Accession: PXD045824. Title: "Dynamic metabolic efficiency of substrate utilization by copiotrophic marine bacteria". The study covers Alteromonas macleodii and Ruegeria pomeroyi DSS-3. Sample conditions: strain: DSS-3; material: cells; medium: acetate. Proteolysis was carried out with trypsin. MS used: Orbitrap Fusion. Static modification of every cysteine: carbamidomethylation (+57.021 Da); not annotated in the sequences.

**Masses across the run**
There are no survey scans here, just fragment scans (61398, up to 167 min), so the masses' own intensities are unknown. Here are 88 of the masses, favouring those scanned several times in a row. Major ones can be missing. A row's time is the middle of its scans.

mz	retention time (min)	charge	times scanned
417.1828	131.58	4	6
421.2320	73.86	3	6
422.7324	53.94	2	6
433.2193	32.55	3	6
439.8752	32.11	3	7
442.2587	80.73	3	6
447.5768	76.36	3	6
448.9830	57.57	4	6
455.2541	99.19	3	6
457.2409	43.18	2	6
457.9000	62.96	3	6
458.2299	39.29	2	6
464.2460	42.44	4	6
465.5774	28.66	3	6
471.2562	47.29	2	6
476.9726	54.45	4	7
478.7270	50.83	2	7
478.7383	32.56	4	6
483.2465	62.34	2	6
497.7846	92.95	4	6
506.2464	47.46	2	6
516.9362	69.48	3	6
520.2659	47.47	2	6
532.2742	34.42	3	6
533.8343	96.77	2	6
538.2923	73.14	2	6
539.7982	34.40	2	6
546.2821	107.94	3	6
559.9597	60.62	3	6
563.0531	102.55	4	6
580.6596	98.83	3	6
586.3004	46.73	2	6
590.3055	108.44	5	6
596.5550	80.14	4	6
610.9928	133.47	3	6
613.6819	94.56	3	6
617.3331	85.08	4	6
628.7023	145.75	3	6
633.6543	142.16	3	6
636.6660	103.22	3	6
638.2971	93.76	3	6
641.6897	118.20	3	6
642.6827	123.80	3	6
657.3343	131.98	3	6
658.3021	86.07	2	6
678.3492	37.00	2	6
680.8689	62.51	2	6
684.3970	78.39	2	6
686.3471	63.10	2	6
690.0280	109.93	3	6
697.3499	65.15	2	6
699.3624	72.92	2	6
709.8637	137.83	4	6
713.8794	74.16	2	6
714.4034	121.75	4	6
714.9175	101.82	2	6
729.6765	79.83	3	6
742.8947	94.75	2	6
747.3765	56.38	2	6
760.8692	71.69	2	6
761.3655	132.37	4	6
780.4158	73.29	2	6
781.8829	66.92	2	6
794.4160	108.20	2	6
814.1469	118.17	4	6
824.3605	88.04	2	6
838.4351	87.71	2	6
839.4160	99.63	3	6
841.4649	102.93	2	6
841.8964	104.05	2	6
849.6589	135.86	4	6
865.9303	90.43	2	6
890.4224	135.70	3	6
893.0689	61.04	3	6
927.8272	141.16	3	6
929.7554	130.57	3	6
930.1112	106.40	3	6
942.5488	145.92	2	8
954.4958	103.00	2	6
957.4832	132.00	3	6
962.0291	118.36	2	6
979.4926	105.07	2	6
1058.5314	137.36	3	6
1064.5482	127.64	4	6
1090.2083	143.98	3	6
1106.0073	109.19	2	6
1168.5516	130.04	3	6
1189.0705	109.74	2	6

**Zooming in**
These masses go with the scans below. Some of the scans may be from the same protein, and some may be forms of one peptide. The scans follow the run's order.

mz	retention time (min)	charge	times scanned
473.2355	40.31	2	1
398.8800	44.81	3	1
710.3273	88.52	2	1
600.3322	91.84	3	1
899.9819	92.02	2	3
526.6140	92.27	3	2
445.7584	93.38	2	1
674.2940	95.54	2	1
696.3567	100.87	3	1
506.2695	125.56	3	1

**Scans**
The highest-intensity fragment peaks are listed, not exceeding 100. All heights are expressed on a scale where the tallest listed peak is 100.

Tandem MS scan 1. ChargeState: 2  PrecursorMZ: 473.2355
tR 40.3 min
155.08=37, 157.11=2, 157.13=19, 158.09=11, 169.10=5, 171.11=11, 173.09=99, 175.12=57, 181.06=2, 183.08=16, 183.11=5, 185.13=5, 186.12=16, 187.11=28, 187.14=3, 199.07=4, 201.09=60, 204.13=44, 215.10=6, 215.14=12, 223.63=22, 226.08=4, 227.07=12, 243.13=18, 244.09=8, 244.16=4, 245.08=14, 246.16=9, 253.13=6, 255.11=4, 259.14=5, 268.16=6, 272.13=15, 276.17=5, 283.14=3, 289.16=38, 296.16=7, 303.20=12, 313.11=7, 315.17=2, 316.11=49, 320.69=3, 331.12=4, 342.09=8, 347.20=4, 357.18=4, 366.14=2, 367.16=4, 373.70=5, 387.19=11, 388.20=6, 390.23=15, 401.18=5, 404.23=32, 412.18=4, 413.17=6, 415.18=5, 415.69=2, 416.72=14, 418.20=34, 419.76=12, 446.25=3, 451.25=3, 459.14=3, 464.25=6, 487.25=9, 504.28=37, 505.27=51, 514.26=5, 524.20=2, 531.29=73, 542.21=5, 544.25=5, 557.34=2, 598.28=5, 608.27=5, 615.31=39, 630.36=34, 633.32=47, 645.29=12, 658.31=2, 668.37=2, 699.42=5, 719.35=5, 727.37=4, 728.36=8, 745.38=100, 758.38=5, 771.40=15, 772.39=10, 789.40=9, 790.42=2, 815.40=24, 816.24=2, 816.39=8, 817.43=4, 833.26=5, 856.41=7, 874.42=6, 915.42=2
Matched peaks: y1 at 175.12 | y2 at 289.16 | y3 at 418.20 | y4 at 531.29 | y5 at 630.36 | y6 at 745.38 | y7 at 874.42 | b2 at 201.09 | b3 at 316.11 | b4 at 415.18 | y1-H2O at 157.11 | y1-NH3 at 158.09 | y2-NH3 at 272.13 | y3-NH3 at 401.18 | y4-NH3 at 514.26 | y6-H2O at 727.37 | y6-NH3 at 728.36 | y7-H2O at 856.41 | b2-H2O at 183.08 | a2 at 173.09 | a4 at 387.19 | int. DV-CO at 187.11 | int. DV at 215.10 | int. IE-CO at 215.14 | int. EN-H2O at 226.08 | int. ED-H2O at 227.07 | int. IE at 243.13 | int. EN at 244.09 | int. ED at 245.08 | int. IEN at 357.18
Suggested sequence: AEDVIENR 0.99
From: 3-oxo-tetronate kinase (SPO2561, Q5LQD1)

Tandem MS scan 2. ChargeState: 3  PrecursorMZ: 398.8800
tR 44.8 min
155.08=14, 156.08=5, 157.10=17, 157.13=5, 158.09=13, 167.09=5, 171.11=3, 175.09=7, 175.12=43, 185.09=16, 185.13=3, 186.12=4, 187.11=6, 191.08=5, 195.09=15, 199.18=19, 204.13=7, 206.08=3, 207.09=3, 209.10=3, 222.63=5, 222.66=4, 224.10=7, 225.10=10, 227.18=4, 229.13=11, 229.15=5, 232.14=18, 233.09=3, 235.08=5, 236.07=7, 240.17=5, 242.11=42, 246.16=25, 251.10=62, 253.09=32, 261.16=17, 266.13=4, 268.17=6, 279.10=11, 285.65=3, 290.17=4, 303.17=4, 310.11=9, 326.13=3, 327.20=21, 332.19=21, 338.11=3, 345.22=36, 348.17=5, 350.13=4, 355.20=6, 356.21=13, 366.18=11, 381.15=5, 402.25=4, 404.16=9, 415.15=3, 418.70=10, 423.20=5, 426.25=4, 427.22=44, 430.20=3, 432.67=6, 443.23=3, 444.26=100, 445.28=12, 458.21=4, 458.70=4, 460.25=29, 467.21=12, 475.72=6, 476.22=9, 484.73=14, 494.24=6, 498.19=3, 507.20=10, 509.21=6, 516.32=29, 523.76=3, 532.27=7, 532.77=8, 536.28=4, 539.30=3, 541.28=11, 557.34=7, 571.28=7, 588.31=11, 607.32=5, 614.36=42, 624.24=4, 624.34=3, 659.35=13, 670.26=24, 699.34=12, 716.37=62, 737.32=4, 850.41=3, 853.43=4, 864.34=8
Matched peaks: y1 at 175.12 | y2 at 246.16 | y3 at 345.22 | y4 at 460.25 | y5 at 588.31 | y6 at 659.35 | y7 at 716.37 | y8 at 853.43 | y8(2+) at 427.22 | y9(2+) at 484.73 | y10(2+) at 541.28 | b2 at 227.18 | b5 at 536.28 | b6 at 607.32 | b8 at 850.41 | y1-NH3 at 158.09 | y2-NH3 at 229.13 | y4-NH3 at 443.23 | y5-NH3 at 571.28 | y5-H2O(2+) at 285.65 | y7-NH3 at 699.34 | y8-NH3(2+) at 418.70 | y9-NH3(2+) at 476.22 | a2 at 199.18 | int. HGA at 266.13 | int. DHG at 310.11 | int. LDH at 366.18 | int. DHGA at 381.15 | int. LDHG at 423.20
Suggested sequence: LLDHGAQDVAR 0.99
From: SIS domain protein (SPO1843, Q5LSC5)
Probably co-isolated: SPGIPTAR, charge 2, m/z 399.73; its peaks: b2 at 185.09 | b3 at 242.11 | b4 at 355.20 | y4 at 444.26 | y5 at 557.34 | y6 at 614.36

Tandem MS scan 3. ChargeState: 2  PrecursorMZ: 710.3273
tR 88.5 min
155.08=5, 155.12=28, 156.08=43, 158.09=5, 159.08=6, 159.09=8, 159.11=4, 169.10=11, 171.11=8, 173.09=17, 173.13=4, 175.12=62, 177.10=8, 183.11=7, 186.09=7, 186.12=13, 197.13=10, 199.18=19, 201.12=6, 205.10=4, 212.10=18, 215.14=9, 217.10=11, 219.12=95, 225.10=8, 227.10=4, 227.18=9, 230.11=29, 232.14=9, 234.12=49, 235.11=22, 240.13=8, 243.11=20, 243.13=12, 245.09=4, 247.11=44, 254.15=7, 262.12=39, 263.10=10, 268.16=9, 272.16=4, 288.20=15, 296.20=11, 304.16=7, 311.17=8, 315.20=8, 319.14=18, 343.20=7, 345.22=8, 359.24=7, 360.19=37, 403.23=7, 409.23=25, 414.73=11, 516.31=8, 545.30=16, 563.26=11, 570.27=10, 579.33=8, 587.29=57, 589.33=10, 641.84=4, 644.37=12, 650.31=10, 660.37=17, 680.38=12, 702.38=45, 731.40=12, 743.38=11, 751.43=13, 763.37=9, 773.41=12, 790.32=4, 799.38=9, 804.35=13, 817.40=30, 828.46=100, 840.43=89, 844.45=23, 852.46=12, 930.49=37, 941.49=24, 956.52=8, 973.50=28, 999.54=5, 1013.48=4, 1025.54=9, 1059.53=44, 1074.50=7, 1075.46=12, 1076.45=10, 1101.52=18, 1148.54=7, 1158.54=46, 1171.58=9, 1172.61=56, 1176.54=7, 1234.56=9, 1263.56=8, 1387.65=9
Matched peaks: y1 at 175.12 | y4 at 587.29 | y6 at 743.38 | y7 at 840.43 | y8 at 941.49 | y9 at 1101.52 | y10 at 1158.54 | b2 at 262.12 | b3 at 319.14 | y1-NH3 at 158.09 | y4-NH3 at 570.27 | b2-NH3 at 245.09 | a2 at 234.12 | int. PGV at 254.15 | W immonium at 159.09
Suggested sequence: NFGCTPGVPEWR 0.99
From: 3-oxo-tetronate kinase (SPO2561, Q5LQD1)
Probably co-isolated: M[+15.9949]VLELDGEIVER, charge 2, m/z 709.86; its peaks: b2 at 247.11 | y2 at 304.16 | b3 at 360.19 | y3 at 403.23 | y4 at 516.31 | y6 at 702.38 | y7 at 817.40 | y8 at 930.49 | y9 at 1059.53 | y10 at 1172.61

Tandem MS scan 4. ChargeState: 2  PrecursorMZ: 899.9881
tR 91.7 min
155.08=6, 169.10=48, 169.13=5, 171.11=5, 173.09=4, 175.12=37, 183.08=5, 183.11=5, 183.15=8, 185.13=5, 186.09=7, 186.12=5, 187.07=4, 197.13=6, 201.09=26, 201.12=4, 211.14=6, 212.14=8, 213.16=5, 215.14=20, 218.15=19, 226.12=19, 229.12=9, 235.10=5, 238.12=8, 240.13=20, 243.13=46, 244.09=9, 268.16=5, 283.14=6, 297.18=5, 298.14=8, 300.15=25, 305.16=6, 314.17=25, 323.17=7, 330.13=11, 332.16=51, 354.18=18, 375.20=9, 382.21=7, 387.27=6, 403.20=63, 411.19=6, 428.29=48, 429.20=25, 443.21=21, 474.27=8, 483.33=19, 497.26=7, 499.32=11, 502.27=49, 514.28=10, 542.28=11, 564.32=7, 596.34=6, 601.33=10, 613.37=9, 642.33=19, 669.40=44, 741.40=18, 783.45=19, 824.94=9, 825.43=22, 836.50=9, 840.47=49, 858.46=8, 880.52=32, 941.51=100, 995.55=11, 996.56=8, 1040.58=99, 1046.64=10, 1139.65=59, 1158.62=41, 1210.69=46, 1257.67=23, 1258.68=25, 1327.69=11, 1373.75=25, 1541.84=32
Matched peaks: y1 at 175.12 | y3 at 387.27 | y6 at 669.40 | y7 at 783.45 | y8 at 840.47 | y9 at 941.51 | y10 at 1040.58 | y11 at 1139.65 | y12 at 1210.69 | y13 at 1373.75 | y15 at 1541.84 | b9 at 858.46 | b3-H2O at 240.13 | b7-H2O at 642.33 | b8-H2O at 741.40 | int. VPA at 268.16 | int. PGQ at 283.14 | int. PAY at 332.16 | int. PGQV at 382.21 | int. PAYA at 403.20 | int. PAYAV at 502.27 | int. PAYAVV at 601.33
Suggested sequence: GTVPAYAVVTGNPGQVIR 0.90
From: Streptogramin acetyltransferase, putative (SPO3057, Q5LNZ5)
Probably co-isolated: IEAEVVYDGPINAPIAK, charge 2, m/z 899.98; its peaks: y2 at 218.15 | b2 at 243.13 | b3 at 314.17 | y4 at 428.29 | b4 at 443.21 | y5 at 499.32 | b5 at 542.28 | y6 at 613.37 | y9 at 880.52 | y10 at 995.55 | y12 at 1257.67

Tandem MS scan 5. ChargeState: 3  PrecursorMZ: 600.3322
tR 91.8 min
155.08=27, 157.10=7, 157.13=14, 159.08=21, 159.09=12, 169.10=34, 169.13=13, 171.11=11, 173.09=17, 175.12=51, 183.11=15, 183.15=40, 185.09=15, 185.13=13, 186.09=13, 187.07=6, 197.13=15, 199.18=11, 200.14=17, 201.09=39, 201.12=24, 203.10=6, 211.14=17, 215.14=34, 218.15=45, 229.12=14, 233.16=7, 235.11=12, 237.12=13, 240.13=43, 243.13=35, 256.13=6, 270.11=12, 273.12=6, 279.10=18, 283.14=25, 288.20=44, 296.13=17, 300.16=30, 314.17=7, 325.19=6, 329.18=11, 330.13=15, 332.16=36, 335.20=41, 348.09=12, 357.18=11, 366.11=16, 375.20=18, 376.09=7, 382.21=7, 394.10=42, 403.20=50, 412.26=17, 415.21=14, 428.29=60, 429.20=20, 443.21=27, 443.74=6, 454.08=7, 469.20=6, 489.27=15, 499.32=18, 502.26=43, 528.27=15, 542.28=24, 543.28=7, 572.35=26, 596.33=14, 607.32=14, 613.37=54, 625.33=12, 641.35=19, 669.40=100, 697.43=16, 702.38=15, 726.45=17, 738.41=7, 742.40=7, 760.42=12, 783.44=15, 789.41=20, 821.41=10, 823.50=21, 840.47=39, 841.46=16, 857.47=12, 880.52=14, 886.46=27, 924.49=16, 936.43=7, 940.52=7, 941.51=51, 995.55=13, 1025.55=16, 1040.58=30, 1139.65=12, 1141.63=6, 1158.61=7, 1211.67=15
The same neutral mass as scan 4, at another charge and at about the same time. Shared peaks include scan 4's y1, y6, y7, y8, y9, y10 and y11.
Matched peaks: y1 at 175.12 | y2 at 288.20 | y5 at 572.35 | y6 at 669.40 | y6(2+) at 335.20 | y7 at 783.44 | y8 at 840.47 | y9 at 941.51 | y10 at 1040.58 | y11 at 1139.65 | b2 at 159.08 | y9-NH3 at 924.49 | b3-H2O at 240.13 | int. TGN at 273.12 | int. PGQ at 283.14 | int. PAY at 332.16 | int. PGQV at 382.21 | int. PAYA at 403.20 | int. PAYAV at 502.26
Suggested sequence: GTVPAYAVVTGNPGQVIR 0.98
From: Streptogramin acetyltransferase, putative (SPO3057, Q5LNZ5)
Probably co-isolated: IEAEVVYDGPINAPIAK, charge 3, m/z 600.32; its peaks: y2 at 218.15 | b2 at 243.13 | b3 at 314.17 | y4 at 428.29 | y5 at 499.32 | b5 at 542.28 | y6 at 613.37 | b6 at 641.35 | y7 at 726.45 | y8 at 823.50 | y9 at 880.52 | y10 at 995.55 | y11 at 1158.61

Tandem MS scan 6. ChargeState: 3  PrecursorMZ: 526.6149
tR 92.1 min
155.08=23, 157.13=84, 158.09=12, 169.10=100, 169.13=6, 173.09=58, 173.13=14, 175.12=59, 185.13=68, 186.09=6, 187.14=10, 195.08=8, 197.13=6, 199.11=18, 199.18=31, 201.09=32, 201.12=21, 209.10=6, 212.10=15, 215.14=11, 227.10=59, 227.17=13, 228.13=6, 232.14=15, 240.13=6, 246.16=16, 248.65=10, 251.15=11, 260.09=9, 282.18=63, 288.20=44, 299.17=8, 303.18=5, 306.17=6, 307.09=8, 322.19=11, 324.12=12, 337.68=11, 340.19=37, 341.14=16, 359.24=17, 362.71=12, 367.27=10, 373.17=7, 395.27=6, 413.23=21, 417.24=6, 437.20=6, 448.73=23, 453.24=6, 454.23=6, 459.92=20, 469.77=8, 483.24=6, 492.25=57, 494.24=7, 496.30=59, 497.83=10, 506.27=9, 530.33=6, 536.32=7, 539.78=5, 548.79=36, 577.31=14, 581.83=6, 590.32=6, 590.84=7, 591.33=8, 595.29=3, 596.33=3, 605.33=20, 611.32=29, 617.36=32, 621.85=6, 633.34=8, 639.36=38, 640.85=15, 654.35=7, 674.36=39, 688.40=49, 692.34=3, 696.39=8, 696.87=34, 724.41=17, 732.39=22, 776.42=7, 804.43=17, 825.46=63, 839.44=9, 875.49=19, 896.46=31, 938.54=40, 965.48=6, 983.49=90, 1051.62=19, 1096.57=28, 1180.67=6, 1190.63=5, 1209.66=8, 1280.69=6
Matched peaks: y1 at 175.12 | y2 at 246.16 | y3 at 359.24 | y4 at 496.30 | y4(2+) at 248.65 | y5 at 611.32 | y5(2+) at 306.17 | y6 at 724.41 | y6(2+) at 362.71 | y7 at 839.44 | y8 at 896.46 | y8(2+) at 448.73 | y9 at 983.49 | y9(2+) at 492.25 | y10 at 1096.57 | y10(2+) at 548.79 | y11 at 1209.66 | y11(2+) at 605.33 | y12 at 1280.69 | y12(2+) at 640.85 | y13(3+) at 459.92 | b2 at 201.09 | y1-NH3 at 158.09 | y9-H2O at 965.48 | y9-H2O(2+) at 483.24 | y10-H2O(2+) at 539.78 | y11-H2O(2+) at 596.33 | a2 at 173.09 | int. SGD at 260.09 | int. PAL at 282.18 | int. HLA at 322.19 | int. LSGD at 373.17 | int. PALL at 395.27
Suggested sequence: AEPALLSGDIDHLAR 0.99
From: Streptogramin acetyltransferase, putative (SPO3057, Q5LNZ5)
Probably co-isolated: LANPEILHASIELR, charge 3, m/z 525.97; its peaks: b2 at 185.13 | y2 at 288.20 | b3 at 299.17 | y3 at 417.24 | y4 at 530.33 | y5 at 617.36 | y6 at 688.40 | y7 at 825.46 | y8 at 938.54 | y9 at 1051.62 | y10 at 1180.67

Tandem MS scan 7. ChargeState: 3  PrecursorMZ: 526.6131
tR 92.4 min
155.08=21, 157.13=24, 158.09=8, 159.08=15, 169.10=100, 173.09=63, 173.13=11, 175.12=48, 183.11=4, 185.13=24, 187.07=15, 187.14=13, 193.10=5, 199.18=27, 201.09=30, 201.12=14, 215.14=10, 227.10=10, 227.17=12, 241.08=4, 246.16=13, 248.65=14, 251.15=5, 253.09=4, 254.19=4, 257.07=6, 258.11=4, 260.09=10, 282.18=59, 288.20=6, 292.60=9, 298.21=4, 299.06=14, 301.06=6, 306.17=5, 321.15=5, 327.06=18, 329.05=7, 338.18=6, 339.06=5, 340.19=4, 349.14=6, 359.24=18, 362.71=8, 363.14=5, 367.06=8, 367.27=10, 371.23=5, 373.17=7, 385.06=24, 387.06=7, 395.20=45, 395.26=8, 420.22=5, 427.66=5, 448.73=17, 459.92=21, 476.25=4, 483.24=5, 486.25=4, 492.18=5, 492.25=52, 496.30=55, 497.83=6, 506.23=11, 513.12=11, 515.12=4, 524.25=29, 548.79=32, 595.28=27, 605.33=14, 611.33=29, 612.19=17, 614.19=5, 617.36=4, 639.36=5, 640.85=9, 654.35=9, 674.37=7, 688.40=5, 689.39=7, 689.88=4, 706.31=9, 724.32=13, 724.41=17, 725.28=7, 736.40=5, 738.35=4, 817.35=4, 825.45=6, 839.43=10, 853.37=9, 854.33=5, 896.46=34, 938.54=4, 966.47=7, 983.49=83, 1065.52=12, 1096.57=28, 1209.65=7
The same precursor as scan 6 and at about the same time. The peaks in common include that scan's y9, y9(2+), y10, y10(2+), y11, y11(2+), y12(2+) and y13(3+).
Matched peaks: y1 at 175.12 | y2 at 246.16 | y3 at 359.24 | y4 at 496.30 | y4(2+) at 248.65 | y5 at 611.33 | y5(2+) at 306.17 | y6 at 724.41 | y6(2+) at 362.71 | y7 at 839.43 | y7(2+) at 420.22 | y8 at 896.46 | y8(2+) at 448.73 | y9 at 983.49 | y9(2+) at 492.25 | y10 at 1096.57 | y10(2+) at 548.79 | y11 at 1209.65 | y11(2+) at 605.33 | y12(2+) at 640.85 | y13(3+) at 459.92 | b2 at 201.09 | y1-NH3 at 158.09 | y9-H2O(2+) at 483.24 | a2 at 173.09 | int. PA at 169.10 | int. LS-CO at 173.13 | int. LS-H2O at 183.11 | int. LL-CO at 199.18 | int. LS at 201.12 | int. EP at 227.10 | int. LL at 227.17 | int. HL at 251.15 | int. DH at 253.09 | int. SGD at 260.09 | int. PAL at 282.18 | int. ALL at 298.21 | int. LSGD at 373.17 | int. PALL at 395.26
Suggested sequence: AEPALLSGDIDHLAR 0.99
From: Streptogramin acetyltransferase, putative (SPO3057, Q5LNZ5)
Probably co-isolated: LANPEILHASIELR, charge 3, m/z 525.97; its peaks: b2 at 185.13 | y2 at 288.20 | y5 at 617.36 | y6 at 688.40 | y7 at 825.45 | y8 at 938.54

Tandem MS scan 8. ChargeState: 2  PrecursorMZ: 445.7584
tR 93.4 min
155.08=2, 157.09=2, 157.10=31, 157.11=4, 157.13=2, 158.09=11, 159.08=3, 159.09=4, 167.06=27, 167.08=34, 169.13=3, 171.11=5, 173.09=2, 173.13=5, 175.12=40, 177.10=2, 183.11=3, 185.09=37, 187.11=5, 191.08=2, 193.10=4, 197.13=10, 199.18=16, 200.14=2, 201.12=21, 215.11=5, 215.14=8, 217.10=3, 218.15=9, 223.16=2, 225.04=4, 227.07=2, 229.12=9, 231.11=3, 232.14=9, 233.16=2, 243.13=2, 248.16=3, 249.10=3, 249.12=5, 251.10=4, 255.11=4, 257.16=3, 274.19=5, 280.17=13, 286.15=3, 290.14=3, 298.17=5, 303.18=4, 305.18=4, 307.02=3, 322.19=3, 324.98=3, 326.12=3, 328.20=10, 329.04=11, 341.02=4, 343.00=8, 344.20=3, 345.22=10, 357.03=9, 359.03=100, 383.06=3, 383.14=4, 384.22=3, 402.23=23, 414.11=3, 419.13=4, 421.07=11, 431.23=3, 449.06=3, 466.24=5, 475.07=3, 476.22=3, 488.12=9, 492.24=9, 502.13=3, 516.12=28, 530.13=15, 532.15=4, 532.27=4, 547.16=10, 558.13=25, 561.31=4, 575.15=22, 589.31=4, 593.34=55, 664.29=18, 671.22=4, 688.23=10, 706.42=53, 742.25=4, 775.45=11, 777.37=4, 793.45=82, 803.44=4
Matched peaks: y1 at 175.12 | y2 at 232.14 | y3 at 345.22 | y5 at 593.34 | y6 at 706.42 | y7 at 793.45 | b2 at 185.09 | b3 at 298.17 | y1-H2O at 157.11 | y1-NH3 at 158.09 | y2-NH3 at 215.11 | y3-NH3 at 328.20 | y7-H2O at 775.45 | b2-H2O at 167.08 | b3-H2O at 280.17 | a2 at 157.10 | int. LG at 171.11 | int. SL-CO at 173.13 | int. SL-H2O at 183.11 | int. TL-H2O at 197.13 | int. SL at 201.12 | int. TL at 215.14 | int. FT-H2O at 231.11 | int. FT at 249.12
Suggested sequence: PSLFTLGR 0.99
From: SIS domain protein (SPO1843, Q5LSC5)

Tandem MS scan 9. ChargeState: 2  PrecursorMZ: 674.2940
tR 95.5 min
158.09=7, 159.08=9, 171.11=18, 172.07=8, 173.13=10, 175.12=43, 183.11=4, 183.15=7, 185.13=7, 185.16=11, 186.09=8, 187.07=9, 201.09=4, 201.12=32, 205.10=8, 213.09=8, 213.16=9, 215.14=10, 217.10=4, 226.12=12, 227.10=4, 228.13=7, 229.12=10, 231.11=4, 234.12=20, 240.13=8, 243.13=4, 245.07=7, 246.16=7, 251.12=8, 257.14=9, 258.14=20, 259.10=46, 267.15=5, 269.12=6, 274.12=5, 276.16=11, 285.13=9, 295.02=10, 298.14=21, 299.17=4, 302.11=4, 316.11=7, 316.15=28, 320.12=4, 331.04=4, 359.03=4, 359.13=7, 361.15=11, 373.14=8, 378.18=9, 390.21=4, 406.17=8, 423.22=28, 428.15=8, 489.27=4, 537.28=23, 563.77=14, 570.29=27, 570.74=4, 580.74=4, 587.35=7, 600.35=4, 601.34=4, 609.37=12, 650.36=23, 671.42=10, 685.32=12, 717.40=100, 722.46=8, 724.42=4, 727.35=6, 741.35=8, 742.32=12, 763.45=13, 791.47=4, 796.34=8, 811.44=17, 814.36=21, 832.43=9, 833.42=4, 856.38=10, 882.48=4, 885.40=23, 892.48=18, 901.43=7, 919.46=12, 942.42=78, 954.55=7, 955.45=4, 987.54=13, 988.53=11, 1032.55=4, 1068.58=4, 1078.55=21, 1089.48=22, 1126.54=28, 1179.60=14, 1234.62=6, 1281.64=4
Matched peaks: y2 at 276.16 | y3 at 423.22 | y4 at 570.29 | y5 at 685.32 | y6 at 814.36 | y7 at 885.40 | y8 at 942.42 | y9 at 1089.48 | b3 at 259.10 | b4 at 406.17 | y2-H2O at 258.14 | y6-H2O at 796.34 | a3 at 231.11 | a4 at 378.18 | int. AED at 316.11
Suggested sequence: SGNFGAEDFFEK 0.99
From: 3-oxo-tetronate kinase (SPO2561, Q5LQD1)

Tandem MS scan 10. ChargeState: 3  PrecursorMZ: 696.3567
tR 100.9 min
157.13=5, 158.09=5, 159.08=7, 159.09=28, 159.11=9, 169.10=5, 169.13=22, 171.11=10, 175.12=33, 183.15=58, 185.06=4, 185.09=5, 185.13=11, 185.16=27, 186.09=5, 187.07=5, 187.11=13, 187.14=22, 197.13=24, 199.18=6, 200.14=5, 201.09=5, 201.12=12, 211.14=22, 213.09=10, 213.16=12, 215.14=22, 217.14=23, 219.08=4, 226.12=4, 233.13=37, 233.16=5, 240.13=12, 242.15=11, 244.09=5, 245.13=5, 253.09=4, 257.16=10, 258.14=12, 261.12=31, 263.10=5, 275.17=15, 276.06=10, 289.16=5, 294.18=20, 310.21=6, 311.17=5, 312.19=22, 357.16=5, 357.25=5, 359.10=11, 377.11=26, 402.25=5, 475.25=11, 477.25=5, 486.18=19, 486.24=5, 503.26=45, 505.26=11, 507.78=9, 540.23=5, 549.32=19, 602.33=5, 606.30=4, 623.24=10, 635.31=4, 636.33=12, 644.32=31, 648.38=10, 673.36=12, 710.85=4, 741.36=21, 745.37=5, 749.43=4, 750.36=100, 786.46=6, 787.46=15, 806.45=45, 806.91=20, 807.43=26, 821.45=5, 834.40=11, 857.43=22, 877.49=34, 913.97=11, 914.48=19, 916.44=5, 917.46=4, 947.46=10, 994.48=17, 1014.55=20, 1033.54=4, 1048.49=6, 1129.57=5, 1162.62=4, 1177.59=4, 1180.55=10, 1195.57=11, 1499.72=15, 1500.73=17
Matched peaks: y1 at 175.12 | y2 at 289.16 | y3 at 402.25 | y4 at 549.32 | y5 at 648.38 | y6 at 749.43 | y7 at 806.45 | y8 at 877.49 | y9 at 1014.55 | y9(2+) at 507.78 | y10 at 1129.57 | y12(2+) at 644.32 | y14 at 1499.72 | y14(2+) at 750.36 | y15(2+) at 806.91 | y17(2+) at 913.97 | b2 at 261.12 | b4 at 475.25 | b8 at 857.43 | y1-NH3 at 158.09 | y12-H2O(2+) at 635.31 | y14-H2O(2+) at 741.36 | b16-H2O(2+) at 834.40 | a2 at 233.13 | int. GTV-H2O at 240.13 | int. GTV at 258.14 | int. PIT-H2O at 294.18 | int. PIT at 312.19 | int. PDGTD at 486.18 | int. PDGTDH at 623.24
Suggested sequence: YPITLPDGTDHAGTVFLNR 0.99
From: Streptogramin acetyltransferase, putative (SPO3057, Q5LNZ5)

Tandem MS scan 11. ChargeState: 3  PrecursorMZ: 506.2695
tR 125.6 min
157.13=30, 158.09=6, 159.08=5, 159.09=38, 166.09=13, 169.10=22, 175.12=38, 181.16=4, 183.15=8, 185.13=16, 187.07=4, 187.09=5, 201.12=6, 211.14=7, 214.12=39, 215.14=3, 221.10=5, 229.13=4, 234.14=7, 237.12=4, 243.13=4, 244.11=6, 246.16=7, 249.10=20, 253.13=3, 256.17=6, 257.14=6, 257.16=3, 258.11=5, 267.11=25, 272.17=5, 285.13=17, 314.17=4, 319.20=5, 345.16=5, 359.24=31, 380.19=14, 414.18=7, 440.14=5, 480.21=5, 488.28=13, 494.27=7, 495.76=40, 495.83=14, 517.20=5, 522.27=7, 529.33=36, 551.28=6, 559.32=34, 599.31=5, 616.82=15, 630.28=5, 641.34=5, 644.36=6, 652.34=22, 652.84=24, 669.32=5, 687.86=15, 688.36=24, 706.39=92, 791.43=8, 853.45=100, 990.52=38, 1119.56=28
Matched peaks: y1 at 175.12 | y2 at 246.16 | y3 at 359.24 | y4 at 488.28 | y5 at 559.32 | y6 at 706.39 | y7 at 853.45 | y8 at 990.52 | y8(2+) at 495.76 | y9 at 1119.56 | y10(2+) at 616.82 | y11(2+) at 652.34 | y12(2+) at 687.86 | b3 at 214.12 | y1-NH3 at 158.09 | y2-NH3 at 229.13 | y9-H2O(2+) at 551.28 | int. AI-CO at 157.13 | int. AI at 185.13 | int. IE-CO at 215.14 | int. IE at 243.13 | int. EH-H2O at 249.10 | int. AAI at 256.17 | int. HF-CO at 257.14 | int. EH at 267.11 | int. HF at 285.13 | int. AIE at 314.17 | int. IEH at 380.19 | y11(2+) isotope at 652.84 | y12(2+) isotope at 688.36
Suggested sequence: AAAAIEHFFAELAR 0.99
From: 3-oxo-tetronate kinase (SPO2561, Q5LQD1)
Probably co-isolated: GDTGWIVFDPLTAK, charge 3, m/z 507.26; its peaks: y3 at 319.20 | b5 at 517.20 | y5 at 529.33 | y6 at 644.36 | y7 at 791.43

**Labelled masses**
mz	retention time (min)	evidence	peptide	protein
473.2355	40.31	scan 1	AEDVIENR	3-oxo-tetronate kinase (Q5LQD1)
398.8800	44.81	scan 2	LLDHGAQDVAR	SIS domain protein (Q5LSC5)
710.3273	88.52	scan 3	NFGCTPGVPEWR	3-oxo-tetronate kinase (Q5LQD1)
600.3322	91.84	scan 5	GTVPAYAVVTGNPGQVIR	Streptogramin acetyltransferase, putative (Q5LNZ5)
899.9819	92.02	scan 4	GTVPAYAVVTGNPGQVIR	Streptogramin acetyltransferase, putative (Q5LNZ5)
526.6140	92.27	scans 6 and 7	AEPALLSGDIDHLAR	Streptogramin acetyltransferase, putative (Q5LNZ5)
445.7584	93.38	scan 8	PSLFTLGR	SIS domain protein (Q5LSC5)
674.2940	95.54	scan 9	SGNFGAEDFFEK	3-oxo-tetronate kinase (Q5LQD1)
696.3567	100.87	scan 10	YPITLPDGTDHAGTVFLNR	Streptogramin acetyltransferase, putative (Q5LNZ5)
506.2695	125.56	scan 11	AAAAIEHFFAELAR	3-oxo-tetronate kinase (Q5LQD1)

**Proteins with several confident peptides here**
- Scans 1, 3, 9 and 11: 4 peptides of 3-oxo-tetronate kinase (SPO2561, Q5LQD1). These scans cover residues 231-242, 277-284, 324-337 and 392-403 of its 410 residues.
- Scans 2 and 8: 2 peptides of SIS domain protein (SPO1843, Q5LSC5). These scans cover residues 22-32 and 205-212 of its 343 residues.
- Scans 4, 5, 6, 7 and 10: 3 peptides of Streptogramin acetyltransferase, putative (SPO3057, Q5LNZ5). These scans cover residues 10-28, 151-168 and 195-209 of its 212 residues.